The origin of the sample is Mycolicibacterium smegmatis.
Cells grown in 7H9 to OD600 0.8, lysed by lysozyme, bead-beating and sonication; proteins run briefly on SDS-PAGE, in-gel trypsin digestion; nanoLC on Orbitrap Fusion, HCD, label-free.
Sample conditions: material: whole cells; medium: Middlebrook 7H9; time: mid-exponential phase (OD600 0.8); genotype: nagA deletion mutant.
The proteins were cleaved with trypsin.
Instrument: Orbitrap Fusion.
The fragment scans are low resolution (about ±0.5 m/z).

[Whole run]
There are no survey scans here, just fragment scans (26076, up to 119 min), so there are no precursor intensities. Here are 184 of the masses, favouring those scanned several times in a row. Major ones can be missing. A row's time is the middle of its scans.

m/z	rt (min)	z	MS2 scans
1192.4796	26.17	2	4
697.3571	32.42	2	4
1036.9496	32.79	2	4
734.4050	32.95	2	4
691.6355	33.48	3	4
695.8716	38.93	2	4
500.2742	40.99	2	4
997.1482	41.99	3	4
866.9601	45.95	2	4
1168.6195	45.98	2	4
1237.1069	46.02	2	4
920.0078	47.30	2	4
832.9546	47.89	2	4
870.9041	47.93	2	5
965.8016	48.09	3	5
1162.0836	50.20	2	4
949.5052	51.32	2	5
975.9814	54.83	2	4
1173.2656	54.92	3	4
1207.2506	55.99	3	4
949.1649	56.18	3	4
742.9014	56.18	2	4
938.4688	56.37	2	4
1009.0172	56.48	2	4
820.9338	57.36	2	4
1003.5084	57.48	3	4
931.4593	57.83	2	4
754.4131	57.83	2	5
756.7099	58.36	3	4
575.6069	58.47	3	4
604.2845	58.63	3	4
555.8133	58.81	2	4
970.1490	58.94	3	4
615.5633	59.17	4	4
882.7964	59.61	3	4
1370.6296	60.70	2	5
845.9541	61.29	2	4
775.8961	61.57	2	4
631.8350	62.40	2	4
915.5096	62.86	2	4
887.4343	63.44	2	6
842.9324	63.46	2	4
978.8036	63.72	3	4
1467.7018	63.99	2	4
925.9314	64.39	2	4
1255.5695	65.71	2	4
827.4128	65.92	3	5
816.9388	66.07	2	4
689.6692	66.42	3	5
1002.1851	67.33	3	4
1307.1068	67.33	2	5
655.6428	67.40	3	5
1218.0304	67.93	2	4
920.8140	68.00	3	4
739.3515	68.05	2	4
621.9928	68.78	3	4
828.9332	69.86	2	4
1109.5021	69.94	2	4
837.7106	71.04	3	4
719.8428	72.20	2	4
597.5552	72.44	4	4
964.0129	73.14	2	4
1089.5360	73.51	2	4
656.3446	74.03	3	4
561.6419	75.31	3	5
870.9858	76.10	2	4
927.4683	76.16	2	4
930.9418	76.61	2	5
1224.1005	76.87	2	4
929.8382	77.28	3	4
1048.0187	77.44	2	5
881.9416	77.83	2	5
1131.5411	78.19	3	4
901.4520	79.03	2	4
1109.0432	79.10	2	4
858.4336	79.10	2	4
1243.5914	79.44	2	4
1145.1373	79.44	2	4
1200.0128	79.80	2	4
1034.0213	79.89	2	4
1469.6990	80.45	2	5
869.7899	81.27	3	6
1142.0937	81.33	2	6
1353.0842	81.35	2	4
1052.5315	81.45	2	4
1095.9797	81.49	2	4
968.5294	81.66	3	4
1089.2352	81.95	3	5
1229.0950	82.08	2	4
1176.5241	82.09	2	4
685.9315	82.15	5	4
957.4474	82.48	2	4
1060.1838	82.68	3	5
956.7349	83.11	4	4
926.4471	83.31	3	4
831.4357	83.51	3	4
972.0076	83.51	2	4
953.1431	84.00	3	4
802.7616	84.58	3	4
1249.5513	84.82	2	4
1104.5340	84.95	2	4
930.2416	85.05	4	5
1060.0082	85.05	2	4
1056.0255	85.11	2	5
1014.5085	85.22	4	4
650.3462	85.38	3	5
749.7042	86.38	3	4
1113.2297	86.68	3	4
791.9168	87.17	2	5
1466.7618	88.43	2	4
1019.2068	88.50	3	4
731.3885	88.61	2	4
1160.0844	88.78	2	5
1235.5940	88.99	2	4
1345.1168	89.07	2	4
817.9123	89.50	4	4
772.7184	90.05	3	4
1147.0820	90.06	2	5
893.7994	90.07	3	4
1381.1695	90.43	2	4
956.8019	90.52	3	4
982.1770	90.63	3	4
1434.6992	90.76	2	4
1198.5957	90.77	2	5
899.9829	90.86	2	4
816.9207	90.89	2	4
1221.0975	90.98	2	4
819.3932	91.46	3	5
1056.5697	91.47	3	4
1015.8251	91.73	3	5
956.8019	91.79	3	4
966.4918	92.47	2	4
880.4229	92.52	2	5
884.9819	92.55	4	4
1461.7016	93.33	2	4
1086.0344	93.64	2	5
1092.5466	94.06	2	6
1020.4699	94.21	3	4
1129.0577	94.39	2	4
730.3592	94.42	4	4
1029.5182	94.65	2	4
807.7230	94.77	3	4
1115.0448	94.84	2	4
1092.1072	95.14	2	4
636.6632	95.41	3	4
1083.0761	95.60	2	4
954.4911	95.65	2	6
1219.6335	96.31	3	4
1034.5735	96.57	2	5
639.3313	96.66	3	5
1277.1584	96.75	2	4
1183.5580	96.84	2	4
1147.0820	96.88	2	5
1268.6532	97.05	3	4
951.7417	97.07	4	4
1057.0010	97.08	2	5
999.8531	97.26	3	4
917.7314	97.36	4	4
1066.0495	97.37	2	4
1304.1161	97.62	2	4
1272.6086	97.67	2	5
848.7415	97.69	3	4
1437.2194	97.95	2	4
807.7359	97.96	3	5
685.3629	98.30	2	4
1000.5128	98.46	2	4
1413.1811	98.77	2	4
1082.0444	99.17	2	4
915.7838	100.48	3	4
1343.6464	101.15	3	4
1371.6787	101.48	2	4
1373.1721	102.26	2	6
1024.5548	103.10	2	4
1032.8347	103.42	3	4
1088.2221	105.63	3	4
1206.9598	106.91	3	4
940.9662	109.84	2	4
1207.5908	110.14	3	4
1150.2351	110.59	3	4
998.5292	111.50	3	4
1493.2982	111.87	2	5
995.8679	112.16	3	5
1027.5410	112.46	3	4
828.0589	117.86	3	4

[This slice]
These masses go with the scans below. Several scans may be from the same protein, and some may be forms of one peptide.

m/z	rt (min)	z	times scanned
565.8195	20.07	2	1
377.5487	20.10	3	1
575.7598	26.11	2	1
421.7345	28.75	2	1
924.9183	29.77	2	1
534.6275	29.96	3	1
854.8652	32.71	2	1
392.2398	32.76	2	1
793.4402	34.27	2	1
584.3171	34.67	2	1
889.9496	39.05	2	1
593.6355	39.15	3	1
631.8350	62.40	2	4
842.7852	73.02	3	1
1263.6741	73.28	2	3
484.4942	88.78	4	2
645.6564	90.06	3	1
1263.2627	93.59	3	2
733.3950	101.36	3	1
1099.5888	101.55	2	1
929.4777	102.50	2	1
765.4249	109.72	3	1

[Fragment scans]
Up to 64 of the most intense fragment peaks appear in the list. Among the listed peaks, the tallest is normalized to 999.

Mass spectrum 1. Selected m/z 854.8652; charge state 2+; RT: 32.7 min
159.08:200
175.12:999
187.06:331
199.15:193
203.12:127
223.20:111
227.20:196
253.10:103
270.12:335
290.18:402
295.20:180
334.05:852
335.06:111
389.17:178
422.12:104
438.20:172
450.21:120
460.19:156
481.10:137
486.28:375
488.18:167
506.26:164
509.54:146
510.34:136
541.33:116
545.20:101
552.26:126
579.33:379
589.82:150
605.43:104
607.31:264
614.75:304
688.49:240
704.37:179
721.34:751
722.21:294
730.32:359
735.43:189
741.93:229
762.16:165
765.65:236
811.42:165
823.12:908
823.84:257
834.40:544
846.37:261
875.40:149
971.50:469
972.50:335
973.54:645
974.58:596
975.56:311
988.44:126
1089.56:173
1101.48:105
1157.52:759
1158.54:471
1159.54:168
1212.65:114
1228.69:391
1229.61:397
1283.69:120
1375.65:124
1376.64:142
Leading candidate: DAM(+15.99)FAGEHINTSEDR
Match confidence: very high
Competing matches: n/a
Source protein: Glucose-6-phosphate isomerase (pgi, A0R3N9)
Peak assignments: 175.12 y1; 290.18 y2; 506.26 y4; 607.31 y5; 721.34 y6; 834.40 y7; 971.50 y8; 486.28 y8^2; 1157.52 y10; 579.33 y10^2; 1228.69 y11; 614.75 y11^2; 1375.65 y12; 688.49 y12^2; 187.06 b2; 334.05 b3; 481.10 b4; 552.26 b5; 875.40 b8; 438.20 b8^2; 988.44 b9; 488.18 y4-18; 704.37 y6-17; 159.08 a2; 722.21 y6 iso1; 972.50 y8 iso1; 1158.54 y10 iso1

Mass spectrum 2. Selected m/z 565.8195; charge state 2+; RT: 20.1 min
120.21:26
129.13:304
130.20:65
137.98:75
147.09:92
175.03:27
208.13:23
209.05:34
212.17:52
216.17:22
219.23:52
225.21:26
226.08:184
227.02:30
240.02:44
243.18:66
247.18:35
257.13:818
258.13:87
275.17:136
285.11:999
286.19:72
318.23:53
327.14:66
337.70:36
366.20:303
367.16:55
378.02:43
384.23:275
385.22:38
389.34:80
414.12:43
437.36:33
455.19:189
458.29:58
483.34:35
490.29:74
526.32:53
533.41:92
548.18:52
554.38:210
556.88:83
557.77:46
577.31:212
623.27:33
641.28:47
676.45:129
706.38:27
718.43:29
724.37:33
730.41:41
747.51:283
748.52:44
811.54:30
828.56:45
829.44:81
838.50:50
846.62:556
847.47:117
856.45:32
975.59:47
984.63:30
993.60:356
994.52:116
Leading candidate: HFVAVSTNKK
Match confidence: very high
Competing matches: n/a
Source protein: Glucose-6-phosphate isomerase (pgi, A0R3N9)
Peak assignments: 147.09 y1; 275.17 y2; 389.34 y3; 490.29 y4; 577.31 y5; 676.45 y6; 747.51 y7; 846.62 y8; 993.60 y9; 285.11 b2; 384.23 b3; 455.19 b4; 554.38 b5; 641.28 b6; 856.45 b8; 984.63 b9; 129.13 y1-18; 730.41 y7-17; 829.44 y8-17; 975.59 y9-18; 366.20 b3-18; 437.36 b4-18; 623.27 b6-18; 724.37 b7-18; 838.50 b8-18; 257.13 a2; 526.32 a5; 556.88 precursor-18^2; 120.21 immonium F; 385.22 b3 iso1; 748.52 y7 iso1; 847.47 y8 iso1; 994.52 y9 iso1

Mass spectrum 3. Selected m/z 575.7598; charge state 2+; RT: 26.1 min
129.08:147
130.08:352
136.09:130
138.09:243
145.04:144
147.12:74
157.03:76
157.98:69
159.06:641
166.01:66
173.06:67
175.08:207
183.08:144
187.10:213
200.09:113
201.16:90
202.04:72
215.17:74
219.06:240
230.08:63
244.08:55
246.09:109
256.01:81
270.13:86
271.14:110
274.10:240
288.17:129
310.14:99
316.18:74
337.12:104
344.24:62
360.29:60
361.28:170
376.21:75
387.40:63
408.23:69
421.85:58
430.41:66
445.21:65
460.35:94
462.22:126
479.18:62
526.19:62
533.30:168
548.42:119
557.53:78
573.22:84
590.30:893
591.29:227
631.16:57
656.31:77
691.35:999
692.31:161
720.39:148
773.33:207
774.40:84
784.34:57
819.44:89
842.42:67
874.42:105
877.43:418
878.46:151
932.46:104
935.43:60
Leading candidate: SGEWTGATGER
Match confidence: very high
Competing matches: n/a
Source protein: Glucose-6-phosphate isomerase (pgi, A0R3N9)
Peak assignments: 175.08 y1; 361.28 y3; 462.22 y4; 533.30 y5; 590.30 y6; 691.35 y7; 877.43 y8; 145.04 b2; 274.10 b3; 157.03 y1-18; 344.24 y3-17; 445.21 y4-17; 256.01 b3-18; 246.09 a3; 159.06 immonium W; 591.29 y6 iso1; 692.31 y7 iso1; 878.46 y8 iso1

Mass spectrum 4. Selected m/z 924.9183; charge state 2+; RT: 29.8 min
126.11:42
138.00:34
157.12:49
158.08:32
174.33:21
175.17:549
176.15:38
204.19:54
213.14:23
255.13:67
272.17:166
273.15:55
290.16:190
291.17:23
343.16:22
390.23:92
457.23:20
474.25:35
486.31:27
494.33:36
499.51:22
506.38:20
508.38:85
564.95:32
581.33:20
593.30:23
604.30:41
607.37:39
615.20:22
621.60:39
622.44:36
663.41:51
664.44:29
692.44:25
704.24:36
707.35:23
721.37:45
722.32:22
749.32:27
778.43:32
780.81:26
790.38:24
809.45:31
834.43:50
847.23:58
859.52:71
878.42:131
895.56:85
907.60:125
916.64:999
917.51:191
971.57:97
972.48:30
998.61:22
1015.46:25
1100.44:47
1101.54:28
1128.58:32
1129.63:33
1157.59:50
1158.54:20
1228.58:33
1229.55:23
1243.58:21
Against scan 1, the neutral mass is about 140.11 Da heavier. Recurring here: scan 1's y2, y4, y5, y7, y8, y8^2, y10 and y11. Shifted by that mass, divided by the ion's charge: scan 1's b3 to 474.25 (b4 here), b5 to 692.44 (b6 here), b8 to 1015.46 (b9 here), b8^2 to 508.38 (b9^2 here), b9 to 1128.58 (b10 here).
Leading candidate: RDAMFAGEHINTSEDR
Match confidence: very high
Competing matches: n/a
Source protein: Glucose-6-phosphate isomerase (pgi, A0R3N9)
Peak assignments: 175.17 y1; 290.16 y2; 506.38 y4; 607.37 y5; 834.43 y7; 971.57 y8; 486.31 y8^2; 1100.44 y9; 1157.59 y10; 1228.58 y11; 272.17 b2; 343.16 b3; 474.25 b4; 692.44 b6; 749.32 b7; 878.42 b8; 1015.46 b9; 508.38 b9^2; 1128.58 b10; 157.12 y1-18; 704.24 y6-17; 255.13 b2-17; 457.23 b4-17; 604.30 b5-17; 593.30 a5; 972.48 y8 iso1; 1101.54 y9 iso1; 1158.54 y10 iso1; 1229.55 y11 iso1

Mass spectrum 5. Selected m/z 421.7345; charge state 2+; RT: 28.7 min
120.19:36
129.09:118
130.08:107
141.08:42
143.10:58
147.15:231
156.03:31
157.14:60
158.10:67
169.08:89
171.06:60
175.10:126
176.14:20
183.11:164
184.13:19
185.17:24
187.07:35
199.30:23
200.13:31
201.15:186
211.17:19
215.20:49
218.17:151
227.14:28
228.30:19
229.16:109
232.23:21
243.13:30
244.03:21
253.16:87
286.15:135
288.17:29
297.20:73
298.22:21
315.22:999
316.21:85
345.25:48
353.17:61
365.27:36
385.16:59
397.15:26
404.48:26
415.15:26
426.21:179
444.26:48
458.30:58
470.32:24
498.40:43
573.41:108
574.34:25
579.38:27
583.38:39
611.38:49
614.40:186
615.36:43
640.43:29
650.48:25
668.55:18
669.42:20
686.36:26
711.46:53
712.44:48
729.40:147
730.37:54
Leading candidate: LDGLEPAK
Match confidence: very high
Competing matches: n/a
Source protein: Glucose-6-phosphate isomerase (pgi, A0R3N9)
Peak assignments: 147.15 y1; 218.17 y2; 315.22 y3; 444.26 y4; 614.40 y6; 729.40 y7; 229.16 b2; 286.15 b3; 129.09 y1-18; 200.13 y2-18; 297.20 y3-18; 426.21 y4-18; 711.46 y7-18; 211.17 b2-18; 201.15 a2 or y2-17; 615.36 y6 iso1; 730.37 y7 iso1

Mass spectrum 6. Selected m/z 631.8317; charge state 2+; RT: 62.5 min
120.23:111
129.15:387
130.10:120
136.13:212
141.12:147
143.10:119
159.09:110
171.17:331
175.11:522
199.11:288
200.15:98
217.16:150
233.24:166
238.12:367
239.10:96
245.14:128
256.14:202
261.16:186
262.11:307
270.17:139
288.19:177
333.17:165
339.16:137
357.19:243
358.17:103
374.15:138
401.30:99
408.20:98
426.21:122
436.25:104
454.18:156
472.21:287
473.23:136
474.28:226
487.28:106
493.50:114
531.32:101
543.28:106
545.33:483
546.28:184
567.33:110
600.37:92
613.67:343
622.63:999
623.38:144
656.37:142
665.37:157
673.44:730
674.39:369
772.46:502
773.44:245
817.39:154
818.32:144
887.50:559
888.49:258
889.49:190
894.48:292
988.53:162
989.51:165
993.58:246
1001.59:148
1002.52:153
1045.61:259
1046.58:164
Leading candidate: (+42.01)-M(+15.99)AVWLITGASR
Match confidence: very low
Competing matches: n/a
Source protein: Short-chain dehydrogenase/reductase SDR (MSMEG_2808, A0QW51), if the peptide is right
Peak assignments: 175.11 y1; 262.11 y2; 333.17 y3; 1002.52 y9; 261.16 b2; 772.46 b6; 1001.59 b9; 245.14 y2-17; 474.28 y5-17; 233.24 a2; 622.63 precursor-18^2; 159.09 immonium W; 773.44 b6 iso1

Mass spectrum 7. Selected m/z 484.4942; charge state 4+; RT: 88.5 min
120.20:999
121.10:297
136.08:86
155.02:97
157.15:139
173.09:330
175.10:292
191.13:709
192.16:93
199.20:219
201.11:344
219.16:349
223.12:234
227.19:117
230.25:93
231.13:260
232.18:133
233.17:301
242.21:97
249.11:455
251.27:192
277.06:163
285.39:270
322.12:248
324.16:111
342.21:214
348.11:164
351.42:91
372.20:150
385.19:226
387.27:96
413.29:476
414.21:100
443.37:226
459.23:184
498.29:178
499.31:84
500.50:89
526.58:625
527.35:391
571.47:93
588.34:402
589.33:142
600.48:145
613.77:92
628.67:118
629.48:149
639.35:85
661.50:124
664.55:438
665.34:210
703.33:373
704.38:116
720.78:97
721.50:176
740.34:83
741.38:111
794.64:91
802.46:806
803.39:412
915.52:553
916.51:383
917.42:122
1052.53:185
Leading candidate: FAEFLAGFHIVDEHFR
Match confidence: very high
Competing matches: n/a
Source protein: Glucose-6-phosphate isomerase (pgi, A0R3N9)
Peak assignments: 175.10 y1; 322.12 y2; 459.23 y3; 230.25 y3^2; 588.34 y4; 703.33 y5; 802.46 y6; 915.52 y7; 1052.53 y8; 526.58 y8^2; 600.48 y9^2; 664.55 y11^2; 720.78 y12^2; 794.64 y13^2; 219.16 b2; 348.11 b3; 157.15 y1-18; 201.11 b2-18; 191.13 a2; 120.20 immonium F; 589.33 y4 iso1; 704.38 y5 iso1; 803.39 y6 iso1; 916.51 y7 iso1

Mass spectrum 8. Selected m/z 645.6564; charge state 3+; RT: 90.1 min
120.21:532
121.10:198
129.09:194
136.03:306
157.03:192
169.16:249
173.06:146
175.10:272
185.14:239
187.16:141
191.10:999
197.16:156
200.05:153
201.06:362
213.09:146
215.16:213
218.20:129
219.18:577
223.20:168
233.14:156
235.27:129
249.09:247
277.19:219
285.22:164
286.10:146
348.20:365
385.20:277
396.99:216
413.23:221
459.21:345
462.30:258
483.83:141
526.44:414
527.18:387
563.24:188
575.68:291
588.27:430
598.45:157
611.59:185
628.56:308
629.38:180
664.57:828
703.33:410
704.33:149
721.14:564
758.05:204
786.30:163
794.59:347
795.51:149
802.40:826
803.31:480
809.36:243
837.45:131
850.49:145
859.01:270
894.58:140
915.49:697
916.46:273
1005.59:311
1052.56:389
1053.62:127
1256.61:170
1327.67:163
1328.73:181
The same neutral mass as scan 7, in a different charge state, but 2 min later. The peaks in common include that scan's y4, y5, y6, y7, y8, y11^2, y12^2 and y13^2.
Leading candidate: FAEFLAGFHIVDEHFR
Match confidence: very high
Competing matches: n/a
Source protein: Glucose-6-phosphate isomerase (pgi, A0R3N9)
Peak assignments: 175.10 y1; 459.21 y3; 588.27 y4; 703.33 y5; 802.40 y6; 915.49 y7; 1052.56 y8; 527.18 y8^2; 1256.61 y10; 628.56 y10^2; 1327.67 y11; 664.57 y11^2; 721.14 y12^2; 794.59 y13^2; 859.01 y14^2; 894.58 y15^2; 219.18 b2; 348.20 b3; 157.03 y1-18; 191.10 a2; 120.21 immonium F; 704.33 y5 iso1; 803.31 y6 iso1; 916.46 y7 iso1; 1053.62 y8 iso1

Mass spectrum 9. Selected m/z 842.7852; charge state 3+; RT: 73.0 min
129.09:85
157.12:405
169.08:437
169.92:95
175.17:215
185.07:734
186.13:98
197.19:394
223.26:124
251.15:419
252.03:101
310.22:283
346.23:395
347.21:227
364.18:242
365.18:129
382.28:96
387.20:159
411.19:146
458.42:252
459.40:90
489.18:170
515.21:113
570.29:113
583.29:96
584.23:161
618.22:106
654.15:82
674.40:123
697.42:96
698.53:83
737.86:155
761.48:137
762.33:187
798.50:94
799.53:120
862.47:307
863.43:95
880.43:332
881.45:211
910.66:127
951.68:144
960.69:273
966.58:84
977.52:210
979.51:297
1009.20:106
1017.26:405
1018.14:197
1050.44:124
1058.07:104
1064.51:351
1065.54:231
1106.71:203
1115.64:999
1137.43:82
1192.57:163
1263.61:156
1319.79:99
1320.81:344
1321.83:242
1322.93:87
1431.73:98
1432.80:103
Leading candidate: ALLPVLTGDKSPAAQSDTSTDALVR
Match confidence: very high
Competing matches: n/a
Source protein: Glucose-6-phosphate isomerase (pgi, A0R3N9)
Peak assignments: 175.17 y1; 387.20 y3; 458.42 y4; 674.40 y6; 761.48 y7; 862.47 y8; 977.52 y9; 1064.51 y10; 1192.57 y11; 1263.61 y12; 1431.73 y14; 960.69 y19^2; 1017.26 y20^2; 185.07 b2; 880.43 b9; 157.12 a2 or y1-18; 459.40 y4 iso1; 863.43 y8 iso1; 1065.54 y10 iso1; 1432.80 y14 iso1

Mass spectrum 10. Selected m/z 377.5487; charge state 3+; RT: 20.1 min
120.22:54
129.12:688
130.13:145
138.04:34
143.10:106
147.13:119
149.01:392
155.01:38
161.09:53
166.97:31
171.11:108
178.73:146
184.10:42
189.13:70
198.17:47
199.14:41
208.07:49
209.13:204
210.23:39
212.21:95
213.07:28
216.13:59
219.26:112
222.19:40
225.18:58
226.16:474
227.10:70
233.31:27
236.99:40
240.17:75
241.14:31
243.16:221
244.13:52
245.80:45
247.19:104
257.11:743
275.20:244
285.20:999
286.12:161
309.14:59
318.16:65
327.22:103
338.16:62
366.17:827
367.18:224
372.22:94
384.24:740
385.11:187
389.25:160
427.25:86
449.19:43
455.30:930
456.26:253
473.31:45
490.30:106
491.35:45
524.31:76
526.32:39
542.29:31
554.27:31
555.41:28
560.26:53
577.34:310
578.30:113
Same neutral mass as scan 2, in a different charge state and at about the same time. The peaks in common include scan 2's b3, b4, b5, y1, y2, y3, y4 and y5.
Leading candidate: HFVAVSTNKK
Match confidence: very high
Competing matches: n/a
Source protein: Glucose-6-phosphate isomerase (pgi, A0R3N9)
Peak assignments: 147.13 y1; 275.20 y2; 389.25 y3; 490.30 y4; 577.34 y5; 226.16 y6^3; 285.20 b2; 143.10 b2^2; 384.24 b3; 455.30 b4; 554.27 b5; 129.12 y1-18; 473.31 y4-17; 366.17 b3-18; 257.11 a2; 427.25 a4; 367.18 b3-18 iso1; 385.11 b3 iso1; 456.26 b4 iso1; 491.35 y4 iso1; 578.30 y5 iso1

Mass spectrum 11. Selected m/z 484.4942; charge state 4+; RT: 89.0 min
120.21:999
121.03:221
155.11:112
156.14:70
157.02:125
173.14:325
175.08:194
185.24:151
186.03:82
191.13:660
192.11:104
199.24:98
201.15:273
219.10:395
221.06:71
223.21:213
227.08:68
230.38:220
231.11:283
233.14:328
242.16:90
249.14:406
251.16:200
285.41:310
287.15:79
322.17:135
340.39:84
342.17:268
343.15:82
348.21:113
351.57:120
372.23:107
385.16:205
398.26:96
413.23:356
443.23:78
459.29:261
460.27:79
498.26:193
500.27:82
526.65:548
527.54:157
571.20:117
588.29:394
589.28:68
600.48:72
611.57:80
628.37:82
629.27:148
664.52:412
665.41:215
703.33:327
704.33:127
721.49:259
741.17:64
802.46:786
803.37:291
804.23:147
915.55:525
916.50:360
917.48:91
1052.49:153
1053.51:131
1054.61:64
The same precursor as scan 7 and at about the same time. The peaks in common include that scan's y4, y5, y6, y7, y8, y8^2, y9^2 and y11^2.
Leading candidate: FAEFLAGFHIVDEHFR
Match confidence: very high
Competing matches: n/a
Source protein: Glucose-6-phosphate isomerase (pgi, A0R3N9)
Peak assignments: 175.08 y1; 322.17 y2; 459.29 y3; 230.38 y3^2; 588.29 y4; 703.33 y5; 802.46 y6; 915.55 y7; 1052.49 y8; 526.65 y8^2; 600.48 y9^2; 629.27 y10^2; 664.52 y11^2; 443.23 y11^3; 219.10 b2; 348.21 b3; 340.39 b6^2; 201.15 b2-18; 191.13 a2; 120.21 immonium F; 460.27 y3 iso1; 589.28 y4 iso1; 704.33 y5 iso1; 803.37 y6 iso1; 916.50 y7 iso1

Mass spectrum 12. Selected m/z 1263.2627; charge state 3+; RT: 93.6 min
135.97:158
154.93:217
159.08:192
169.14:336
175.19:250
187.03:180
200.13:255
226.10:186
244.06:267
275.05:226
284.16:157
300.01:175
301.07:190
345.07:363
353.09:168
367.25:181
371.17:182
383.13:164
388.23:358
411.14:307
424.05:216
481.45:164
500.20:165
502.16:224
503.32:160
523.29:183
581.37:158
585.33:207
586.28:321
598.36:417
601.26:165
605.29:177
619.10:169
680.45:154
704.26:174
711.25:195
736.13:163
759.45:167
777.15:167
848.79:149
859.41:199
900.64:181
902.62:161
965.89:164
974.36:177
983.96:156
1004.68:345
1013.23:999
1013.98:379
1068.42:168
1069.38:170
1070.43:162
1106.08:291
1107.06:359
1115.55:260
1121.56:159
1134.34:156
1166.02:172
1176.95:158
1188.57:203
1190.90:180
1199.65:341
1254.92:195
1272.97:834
Leading candidate: ADGTPVSTDTGEIFWGEPGTNGQHAFYQLLHQGTR
Match confidence: high
Competing matches: n/a
Source protein: Glucose-6-phosphate isomerase (pgi, A0R3N9)
Peak assignments: 175.19 y1; 598.36 y5; 1115.55 y9; 1013.23 y18^2; 1106.08 y20^2; 1272.97 y22^2; 187.03 b2; 244.06 b3; 345.07 b4; 226.10 b3-18; 424.05 b5-18; 523.29 b6-18; 974.36 a11; 711.25 y6 or b8-18; 135.97 immonium Y; 159.08 immonium W

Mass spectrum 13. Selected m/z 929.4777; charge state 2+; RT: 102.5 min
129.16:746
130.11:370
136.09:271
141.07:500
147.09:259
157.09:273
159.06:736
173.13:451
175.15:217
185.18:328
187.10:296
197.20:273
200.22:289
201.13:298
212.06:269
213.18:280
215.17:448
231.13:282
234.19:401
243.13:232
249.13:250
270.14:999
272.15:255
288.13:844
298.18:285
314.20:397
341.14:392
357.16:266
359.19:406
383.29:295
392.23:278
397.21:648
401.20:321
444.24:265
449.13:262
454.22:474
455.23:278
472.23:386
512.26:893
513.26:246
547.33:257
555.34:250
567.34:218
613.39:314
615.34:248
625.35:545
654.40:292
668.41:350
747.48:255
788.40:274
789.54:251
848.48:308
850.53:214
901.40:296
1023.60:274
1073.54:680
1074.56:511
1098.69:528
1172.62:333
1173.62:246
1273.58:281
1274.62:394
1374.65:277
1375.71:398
Leading candidate: GTELALTVGDLYIDYSK
Match confidence: very high
Competing matches: n/a
Source protein: Glucose-6-phosphate isomerase (pgi, A0R3N9)
Peak assignments: 147.09 y1; 234.19 y2; 397.21 y3; 512.26 y4; 625.35 y5; 788.40 y6; 901.40 y7; 1073.54 y9; 1172.62 y10; 1273.58 y11; 850.53 y15^2; 159.06 b2; 288.13 b3; 401.20 b4; 472.23 b5; 129.16 y1-18; 141.07 b2-18; 270.14 b3-18; 383.29 b4-18; 454.22 b5-18; 567.34 b6-18; 668.41 b7-18; 444.24 a5; 136.09 immonium Y; 513.26 y4 iso1; 1074.56 y9 iso1; 1173.62 y10 iso1

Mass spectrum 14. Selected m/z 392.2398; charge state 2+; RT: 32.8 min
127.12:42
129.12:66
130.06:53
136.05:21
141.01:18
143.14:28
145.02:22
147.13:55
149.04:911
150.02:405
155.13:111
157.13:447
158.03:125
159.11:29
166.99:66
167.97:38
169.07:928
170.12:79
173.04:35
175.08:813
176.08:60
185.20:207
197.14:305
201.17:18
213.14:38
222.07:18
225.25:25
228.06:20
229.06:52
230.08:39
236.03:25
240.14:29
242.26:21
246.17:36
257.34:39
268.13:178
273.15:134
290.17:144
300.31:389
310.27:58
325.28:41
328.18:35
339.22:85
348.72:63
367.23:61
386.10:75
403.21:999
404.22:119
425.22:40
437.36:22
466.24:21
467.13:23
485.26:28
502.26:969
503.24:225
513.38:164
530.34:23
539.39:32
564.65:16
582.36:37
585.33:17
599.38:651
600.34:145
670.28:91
Leading candidate: LAPVLDR
Match confidence: moderate
Competing matches: LAPVIDR - very low
The I/L forms fit the peaks equally well.
Source protein: Succinyl-diaminopimelate desuccinylase (dapE, A0R2G4)
Peak assignments under the best match: 175.08 y1; 290.17 y2; 403.21 y3; 502.26 y4; 599.38 y5; 300.31 y5^2; 670.28 y6; 185.20 b2; 273.15 y2-17; 485.26 y4-17; 582.36 y5-17; 157.13 a2; 404.22 y3 iso1; 503.24 y4 iso1; 600.34 y5 iso1

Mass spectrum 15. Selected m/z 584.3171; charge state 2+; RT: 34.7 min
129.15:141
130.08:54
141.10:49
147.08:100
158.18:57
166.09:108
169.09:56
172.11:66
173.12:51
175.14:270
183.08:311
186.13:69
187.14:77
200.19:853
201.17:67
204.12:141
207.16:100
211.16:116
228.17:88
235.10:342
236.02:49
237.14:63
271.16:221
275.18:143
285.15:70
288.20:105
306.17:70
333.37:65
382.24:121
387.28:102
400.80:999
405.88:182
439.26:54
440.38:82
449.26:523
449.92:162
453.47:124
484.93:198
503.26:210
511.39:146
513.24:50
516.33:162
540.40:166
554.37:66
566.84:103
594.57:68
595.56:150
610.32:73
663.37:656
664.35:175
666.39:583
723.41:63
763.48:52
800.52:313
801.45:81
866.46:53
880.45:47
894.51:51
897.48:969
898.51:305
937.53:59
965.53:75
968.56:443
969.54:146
Leading candidate: AQAPHFEVIR
Match confidence: very high
Competing matches: n/a
Source protein: Succinyl-diaminopimelate desuccinylase (dapE, A0R2G4)
Peak assignments: 175.14 y1; 288.20 y2; 387.28 y3; 516.33 y4; 663.37 y5; 800.52 y6; 400.80 y6^2; 897.48 y7; 449.26 y7^2; 968.56 y8; 484.93 y8^2; 200.19 b2; 271.16 b3; 158.18 y1-17; 440.38 y7-18^2; 183.08 b2-17; 763.48 b7-18; 172.11 a2; 965.53 a9; 664.35 y5 iso1; 801.45 y6 iso1; 898.51 y7 iso1; 969.54 y8 iso1

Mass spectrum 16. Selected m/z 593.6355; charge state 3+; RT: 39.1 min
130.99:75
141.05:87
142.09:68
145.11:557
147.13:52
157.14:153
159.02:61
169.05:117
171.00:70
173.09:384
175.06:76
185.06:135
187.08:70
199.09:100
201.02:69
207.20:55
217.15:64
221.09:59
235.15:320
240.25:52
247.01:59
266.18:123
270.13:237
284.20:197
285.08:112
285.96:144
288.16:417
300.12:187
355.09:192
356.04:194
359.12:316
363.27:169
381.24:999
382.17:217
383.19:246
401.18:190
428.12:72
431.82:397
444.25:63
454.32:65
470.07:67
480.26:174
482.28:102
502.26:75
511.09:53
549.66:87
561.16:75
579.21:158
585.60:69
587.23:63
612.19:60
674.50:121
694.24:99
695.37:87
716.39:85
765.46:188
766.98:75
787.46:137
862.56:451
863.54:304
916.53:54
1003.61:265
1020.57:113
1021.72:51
Leading candidate: TADAIASEGTPADVVPHK
Match confidence: very high
Competing matches: n/a
Source protein: Glucose-6-phosphate isomerase (pgi, A0R3N9)
Peak assignments: 147.13 y1; 284.20 y2; 381.24 y3; 480.26 y4; 765.46 y7; 383.19 y7^2; 862.56 y8; 431.82 y8^2; 482.28 y9^2; 1020.57 y10; 511.09 y10^2; 173.09 b2; 288.16 b3; 359.12 b4; 266.18 y2-18; 363.27 y3-18; 270.13 b3-18; 454.32 b5-18; 145.11 a2; 444.25 a5; 382.17 y3 iso1; 863.54 y8 iso1; 1021.72 y10 iso1

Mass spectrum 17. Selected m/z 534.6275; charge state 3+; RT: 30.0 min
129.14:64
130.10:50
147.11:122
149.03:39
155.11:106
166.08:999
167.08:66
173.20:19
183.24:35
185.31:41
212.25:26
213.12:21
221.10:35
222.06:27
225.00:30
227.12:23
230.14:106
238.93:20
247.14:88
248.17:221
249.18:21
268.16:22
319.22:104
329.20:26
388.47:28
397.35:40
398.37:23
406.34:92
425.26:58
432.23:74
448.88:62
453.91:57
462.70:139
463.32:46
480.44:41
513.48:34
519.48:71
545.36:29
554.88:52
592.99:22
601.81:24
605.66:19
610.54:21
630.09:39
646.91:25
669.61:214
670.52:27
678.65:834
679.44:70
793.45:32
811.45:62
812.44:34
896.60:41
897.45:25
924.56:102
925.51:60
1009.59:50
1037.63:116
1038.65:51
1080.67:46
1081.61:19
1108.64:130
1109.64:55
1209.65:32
Leading candidate: VM(+15.99)PGNRPTTSILATK
Match confidence: very high
Competing matches: n/a
Source protein: Glucose-6-phosphate isomerase (pgi, A0R3N9)
Peak assignments: 147.11 y1; 248.17 y2; 319.22 y3; 432.23 y4; 545.36 y5; 630.09 y12^2; 678.65 y13^2; 247.14 b2; 129.14 y1-18; 230.14 y2-18; 669.61 y13-18^2 or b13-17^2

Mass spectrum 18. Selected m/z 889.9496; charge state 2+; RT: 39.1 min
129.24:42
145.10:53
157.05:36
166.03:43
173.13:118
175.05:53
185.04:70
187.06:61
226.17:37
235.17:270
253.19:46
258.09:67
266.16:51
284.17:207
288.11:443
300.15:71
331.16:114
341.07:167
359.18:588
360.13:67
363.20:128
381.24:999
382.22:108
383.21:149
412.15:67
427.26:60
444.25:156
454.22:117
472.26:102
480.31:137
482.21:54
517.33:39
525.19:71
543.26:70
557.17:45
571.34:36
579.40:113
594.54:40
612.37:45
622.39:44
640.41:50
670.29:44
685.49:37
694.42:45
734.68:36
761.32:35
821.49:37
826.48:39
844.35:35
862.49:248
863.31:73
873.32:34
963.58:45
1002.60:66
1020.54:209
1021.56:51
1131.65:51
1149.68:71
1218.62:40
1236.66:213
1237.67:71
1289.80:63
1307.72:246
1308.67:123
The same neutral mass as scan 16, at another charge and at about the same time. Shared peaks include scan 16's b2, b3, b4, y2, y3, y4, y8 and y10.
Leading candidate: TADAIASEGTPADVVPHK
Match confidence: very high
Competing matches: n/a
Source protein: Glucose-6-phosphate isomerase (pgi, A0R3N9)
Peak assignments: 284.17 y2; 381.24 y3; 480.31 y4; 579.40 y5; 694.42 y6; 862.49 y8; 963.58 y9; 1020.54 y10; 1149.68 y11; 1236.66 y12; 1307.72 y13; 173.13 b2; 288.11 b3; 359.18 b4; 472.26 b5; 543.26 b6; 266.16 y2-18; 363.20 y3-18; 1002.60 y10-18; 1131.65 y11-18; 1218.62 y12-18; 1289.80 y13-18; 341.07 b4-18; 454.22 b5-18; 525.19 b6-18; 612.37 b7-18; 145.10 a2; 331.16 a4; 444.25 a5; 360.13 b4 iso1; 382.22 y3 iso1; 863.31 y8 iso1; 1021.56 y10 iso1; 1237.67 y12 iso1; 1308.67 y13 iso1

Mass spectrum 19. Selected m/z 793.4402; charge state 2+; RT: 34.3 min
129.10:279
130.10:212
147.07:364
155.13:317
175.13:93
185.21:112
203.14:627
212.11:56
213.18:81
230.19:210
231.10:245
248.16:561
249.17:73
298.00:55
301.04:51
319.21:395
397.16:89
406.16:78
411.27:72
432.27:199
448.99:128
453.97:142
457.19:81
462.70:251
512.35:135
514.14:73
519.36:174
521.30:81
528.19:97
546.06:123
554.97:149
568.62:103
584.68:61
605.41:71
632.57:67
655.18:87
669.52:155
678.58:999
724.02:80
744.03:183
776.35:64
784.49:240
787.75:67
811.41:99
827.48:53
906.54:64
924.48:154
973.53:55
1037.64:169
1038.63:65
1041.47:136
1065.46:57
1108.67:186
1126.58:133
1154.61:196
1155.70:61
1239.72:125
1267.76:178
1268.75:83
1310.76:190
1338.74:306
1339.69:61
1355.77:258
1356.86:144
Against scan 17, the neutral mass is about 15.99 Da lighter. Shared peaks include scan 17's y1, y2, y3, y4 and y13^2. Moved by the same mass: scan 17's b2 to 231.10.
Leading candidate: VMPGNRPTTSILATK
Match confidence: very high
Competing matches: n/a
Source protein: Glucose-6-phosphate isomerase (pgi, A0R3N9)
Peak assignments: 147.07 y1; 248.16 y2; 319.21 y3; 432.27 y4; 632.57 y6; 1355.77 y13; 678.58 y13^2; 744.03 y14^2; 231.10 b2; 1041.47 b10; 521.30 b10^2; 1154.61 b11; 1267.76 b12; 1338.74 b13; 129.10 y1-18; 230.19 y2-18; 301.04 y3-18; 213.18 b2-18; 203.14 a2; 1126.58 a11; 1239.72 a12; 1310.76 a13; 784.49 precursor-18^2; 1155.70 b11 iso1; 1268.75 b12 iso1; 1339.69 b13 iso1; 1356.86 y13 iso1

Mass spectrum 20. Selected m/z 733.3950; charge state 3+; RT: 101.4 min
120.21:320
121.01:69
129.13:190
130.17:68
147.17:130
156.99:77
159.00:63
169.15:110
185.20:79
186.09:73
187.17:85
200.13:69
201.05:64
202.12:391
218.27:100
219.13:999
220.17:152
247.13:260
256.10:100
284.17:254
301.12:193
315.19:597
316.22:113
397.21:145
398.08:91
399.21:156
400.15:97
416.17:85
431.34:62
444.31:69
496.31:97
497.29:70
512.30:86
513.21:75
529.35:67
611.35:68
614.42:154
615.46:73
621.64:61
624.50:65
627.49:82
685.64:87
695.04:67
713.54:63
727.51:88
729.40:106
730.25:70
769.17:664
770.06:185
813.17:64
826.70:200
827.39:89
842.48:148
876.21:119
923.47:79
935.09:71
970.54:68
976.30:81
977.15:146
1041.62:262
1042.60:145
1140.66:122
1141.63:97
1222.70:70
Relative to scan 5, this peptide measures about 1355.71 Da heavier. The peaks in common include scan 5's y1, y2, y3, y4, y6 and y7.
Leading candidate: FVSNVDPADLVAKLDGLEPAK
Match confidence: very high
Competing matches: n/a
Source protein: Glucose-6-phosphate isomerase (pgi, A0R3N9)
Peak assignments: 147.17 y1; 218.27 y2; 315.19 y3; 444.31 y4; 614.42 y6; 729.40 y7; 842.48 y8; 970.54 y9; 1041.62 y10; 1140.66 y11; 627.49 y12^2; 769.17 y15^2; 826.70 y16^2; 876.21 y17^2; 247.13 b2; 129.13 y1-18; 200.13 y2-18; 529.35 b5-18; 219.13 a2; 727.51 precursor-18^3; 120.21 immonium F; 615.46 y6 iso1; 1042.60 y10 iso1; 1141.63 y11 iso1

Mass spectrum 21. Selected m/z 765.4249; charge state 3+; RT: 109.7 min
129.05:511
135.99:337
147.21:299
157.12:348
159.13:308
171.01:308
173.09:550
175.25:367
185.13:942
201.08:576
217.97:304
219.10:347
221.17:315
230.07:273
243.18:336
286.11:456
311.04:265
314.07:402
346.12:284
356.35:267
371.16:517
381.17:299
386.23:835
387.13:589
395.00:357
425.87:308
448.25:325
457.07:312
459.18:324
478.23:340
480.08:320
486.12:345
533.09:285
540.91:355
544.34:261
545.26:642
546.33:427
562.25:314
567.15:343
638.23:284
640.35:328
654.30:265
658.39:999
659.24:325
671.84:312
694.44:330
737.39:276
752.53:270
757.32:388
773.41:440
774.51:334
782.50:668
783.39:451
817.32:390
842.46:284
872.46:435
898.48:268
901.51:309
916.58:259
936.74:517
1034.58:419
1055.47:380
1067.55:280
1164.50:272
Leading candidate: GLDLSADPIALTAALVDIPSVSR
Match confidence: high
Competing matches: n/a
Source protein: Succinyl-diaminopimelate desuccinylase (dapE, A0R2G4)
Peak assignments: 175.25 y1; 448.25 y4; 545.26 y5; 658.39 y6; 773.41 y7; 872.46 y8; 671.84 y13^2; 171.01 b2; 286.11 b3; 157.12 y1-18; 381.17 b4-18; 654.30 b7-18; 752.53 b16-18^2; 659.24 y6 iso1

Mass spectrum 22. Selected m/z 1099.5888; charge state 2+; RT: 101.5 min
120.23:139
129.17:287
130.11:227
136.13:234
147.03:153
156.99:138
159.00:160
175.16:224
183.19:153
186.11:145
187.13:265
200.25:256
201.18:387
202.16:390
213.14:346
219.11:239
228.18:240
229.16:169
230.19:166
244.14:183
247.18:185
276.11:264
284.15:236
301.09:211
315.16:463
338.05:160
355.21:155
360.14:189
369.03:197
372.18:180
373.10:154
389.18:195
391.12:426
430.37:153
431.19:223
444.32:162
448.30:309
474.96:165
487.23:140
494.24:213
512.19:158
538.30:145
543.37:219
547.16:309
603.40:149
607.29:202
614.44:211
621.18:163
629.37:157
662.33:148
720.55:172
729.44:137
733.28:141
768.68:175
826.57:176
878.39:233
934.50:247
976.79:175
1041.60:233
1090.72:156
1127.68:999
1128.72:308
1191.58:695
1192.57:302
The same neutral mass as scan 20, at another charge and at about the same time. Recurring here: that scan's b2, y1, y3, y4, y6, y7, y10 and y16^2.
Leading candidate: FVSNVDPADLVAKLDGLEPAK
Match confidence: very high
Competing matches: n/a
Source protein: Glucose-6-phosphate isomerase (pgi, A0R3N9)
Peak assignments: 147.03 y1; 315.16 y3; 444.32 y4; 614.44 y6; 729.44 y7; 1041.60 y10; 720.55 y14^2; 826.57 y16^2; 976.79 y19^2; 247.18 b2; 448.30 b4; 547.16 b5; 662.33 b6; 129.17 y1-18; 431.19 b4-17; 219.11 a2; 1090.72 precursor-18^2

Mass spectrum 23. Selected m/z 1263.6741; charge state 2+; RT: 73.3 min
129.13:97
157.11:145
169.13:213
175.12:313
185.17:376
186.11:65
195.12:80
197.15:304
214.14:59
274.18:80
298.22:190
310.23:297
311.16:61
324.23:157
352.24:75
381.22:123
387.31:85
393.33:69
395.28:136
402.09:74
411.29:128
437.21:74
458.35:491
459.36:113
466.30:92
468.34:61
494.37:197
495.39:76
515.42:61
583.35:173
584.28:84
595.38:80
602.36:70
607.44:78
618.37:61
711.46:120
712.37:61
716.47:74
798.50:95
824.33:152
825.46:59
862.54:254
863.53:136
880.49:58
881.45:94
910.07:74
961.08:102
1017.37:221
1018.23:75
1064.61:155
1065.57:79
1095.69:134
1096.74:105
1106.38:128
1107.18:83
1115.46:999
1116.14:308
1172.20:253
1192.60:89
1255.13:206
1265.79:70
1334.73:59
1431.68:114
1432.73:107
Same neutral mass as scan 9, at another charge and at about the same time. Shared peaks include scan 9's b9, y1, y3, y4, y10, y11, y14 and y20^2.
Leading candidate: ALLPVLTGDKSPAAQSDTSTDALVR
Match confidence: very high
Competing matches: n/a
Source protein: Glucose-6-phosphate isomerase (pgi, A0R3N9)
Peak assignments: 175.12 y1; 274.18 y2; 387.31 y3; 458.35 y4; 1064.61 y10; 1192.60 y11; 1431.68 y14; 716.47 y14^2; 881.45 y17^2; 910.07 y18^2; 1017.37 y20^2; 1115.46 y22^2; 185.17 b2; 298.22 b3; 395.28 b4; 494.37 b5; 607.44 b6; 880.49 b9; 1095.69 b11; 466.30 a5; 157.11 y1-18 or a2; 862.54 y8 or b9-18; 459.36 y4 iso1; 495.39 b5 iso1; 1065.57 y10 iso1; 1096.74 b11 iso1; 1432.73 y14 iso1

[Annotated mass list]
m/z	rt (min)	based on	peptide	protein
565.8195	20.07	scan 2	HFVAVSTNKK	pgi
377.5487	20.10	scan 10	HFVAVSTNKK	pgi
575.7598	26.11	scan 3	SGEWTGATGER	pgi
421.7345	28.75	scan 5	LDGLEPAK	pgi
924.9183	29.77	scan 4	RDAMFAGEHINTSEDR	pgi
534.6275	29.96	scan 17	VM(+15.99)PGNRPTTSILATK	pgi
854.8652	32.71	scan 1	DAM(+15.99)FAGEHINTSEDR	pgi
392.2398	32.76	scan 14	LAPVLDR (I or L uncertain)	dapE
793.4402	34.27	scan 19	VMPGNRPTTSILATK	pgi
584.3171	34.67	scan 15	AQAPHFEVIR	dapE
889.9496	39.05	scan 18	TADAIASEGTPADVVPHK	pgi
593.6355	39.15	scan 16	TADAIASEGTPADVVPHK	pgi
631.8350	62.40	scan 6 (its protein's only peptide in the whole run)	(+42.01)-M(+15.99)AVWLITGASR (only a guess)	Short-chain dehydrogenase/reductase SDR (A0QW51), if the peptide is right (rests on one peptide)
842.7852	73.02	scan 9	ALLPVLTGDKSPAAQSDTSTDALVR	pgi
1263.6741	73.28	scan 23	ALLPVLTGDKSPAAQSDTSTDALVR	pgi
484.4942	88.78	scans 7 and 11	FAEFLAGFHIVDEHFR	pgi
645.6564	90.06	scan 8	FAEFLAGFHIVDEHFR	pgi
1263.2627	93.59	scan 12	ADGTPVSTDTGEIFWGEPGTNGQHAFYQLLHQGTR	pgi
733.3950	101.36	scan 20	FVSNVDPADLVAKLDGLEPAK	pgi
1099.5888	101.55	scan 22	FVSNVDPADLVAKLDGLEPAK	pgi
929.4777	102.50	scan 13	GTELALTVGDLYIDYSK	pgi
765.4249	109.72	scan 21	GLDLSADPIALTAALVDIPSVSR	dapE

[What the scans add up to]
- Scans 1, 2, 3, 4, 5, 7, 8, 9, 10, 11, 12, 13, 16, 17, 18, 19, 20, 22 and 23: 12 peptides of Glucose-6-phosphate isomerase (pgi, A0R3N9). These scans cover residues 37-53, 77-92, 134-144, 179-199, 237-246, 288-303, 361-395, 440-472 and 515-539 of its 549 residues.
- Scans 14, 15 and 21: 3 peptides of Succinyl-diaminopimelate desuccinylase (dapE, A0R2G4). These scans cover residues 2-24, 39-48 and 195-201 of its 355 residues.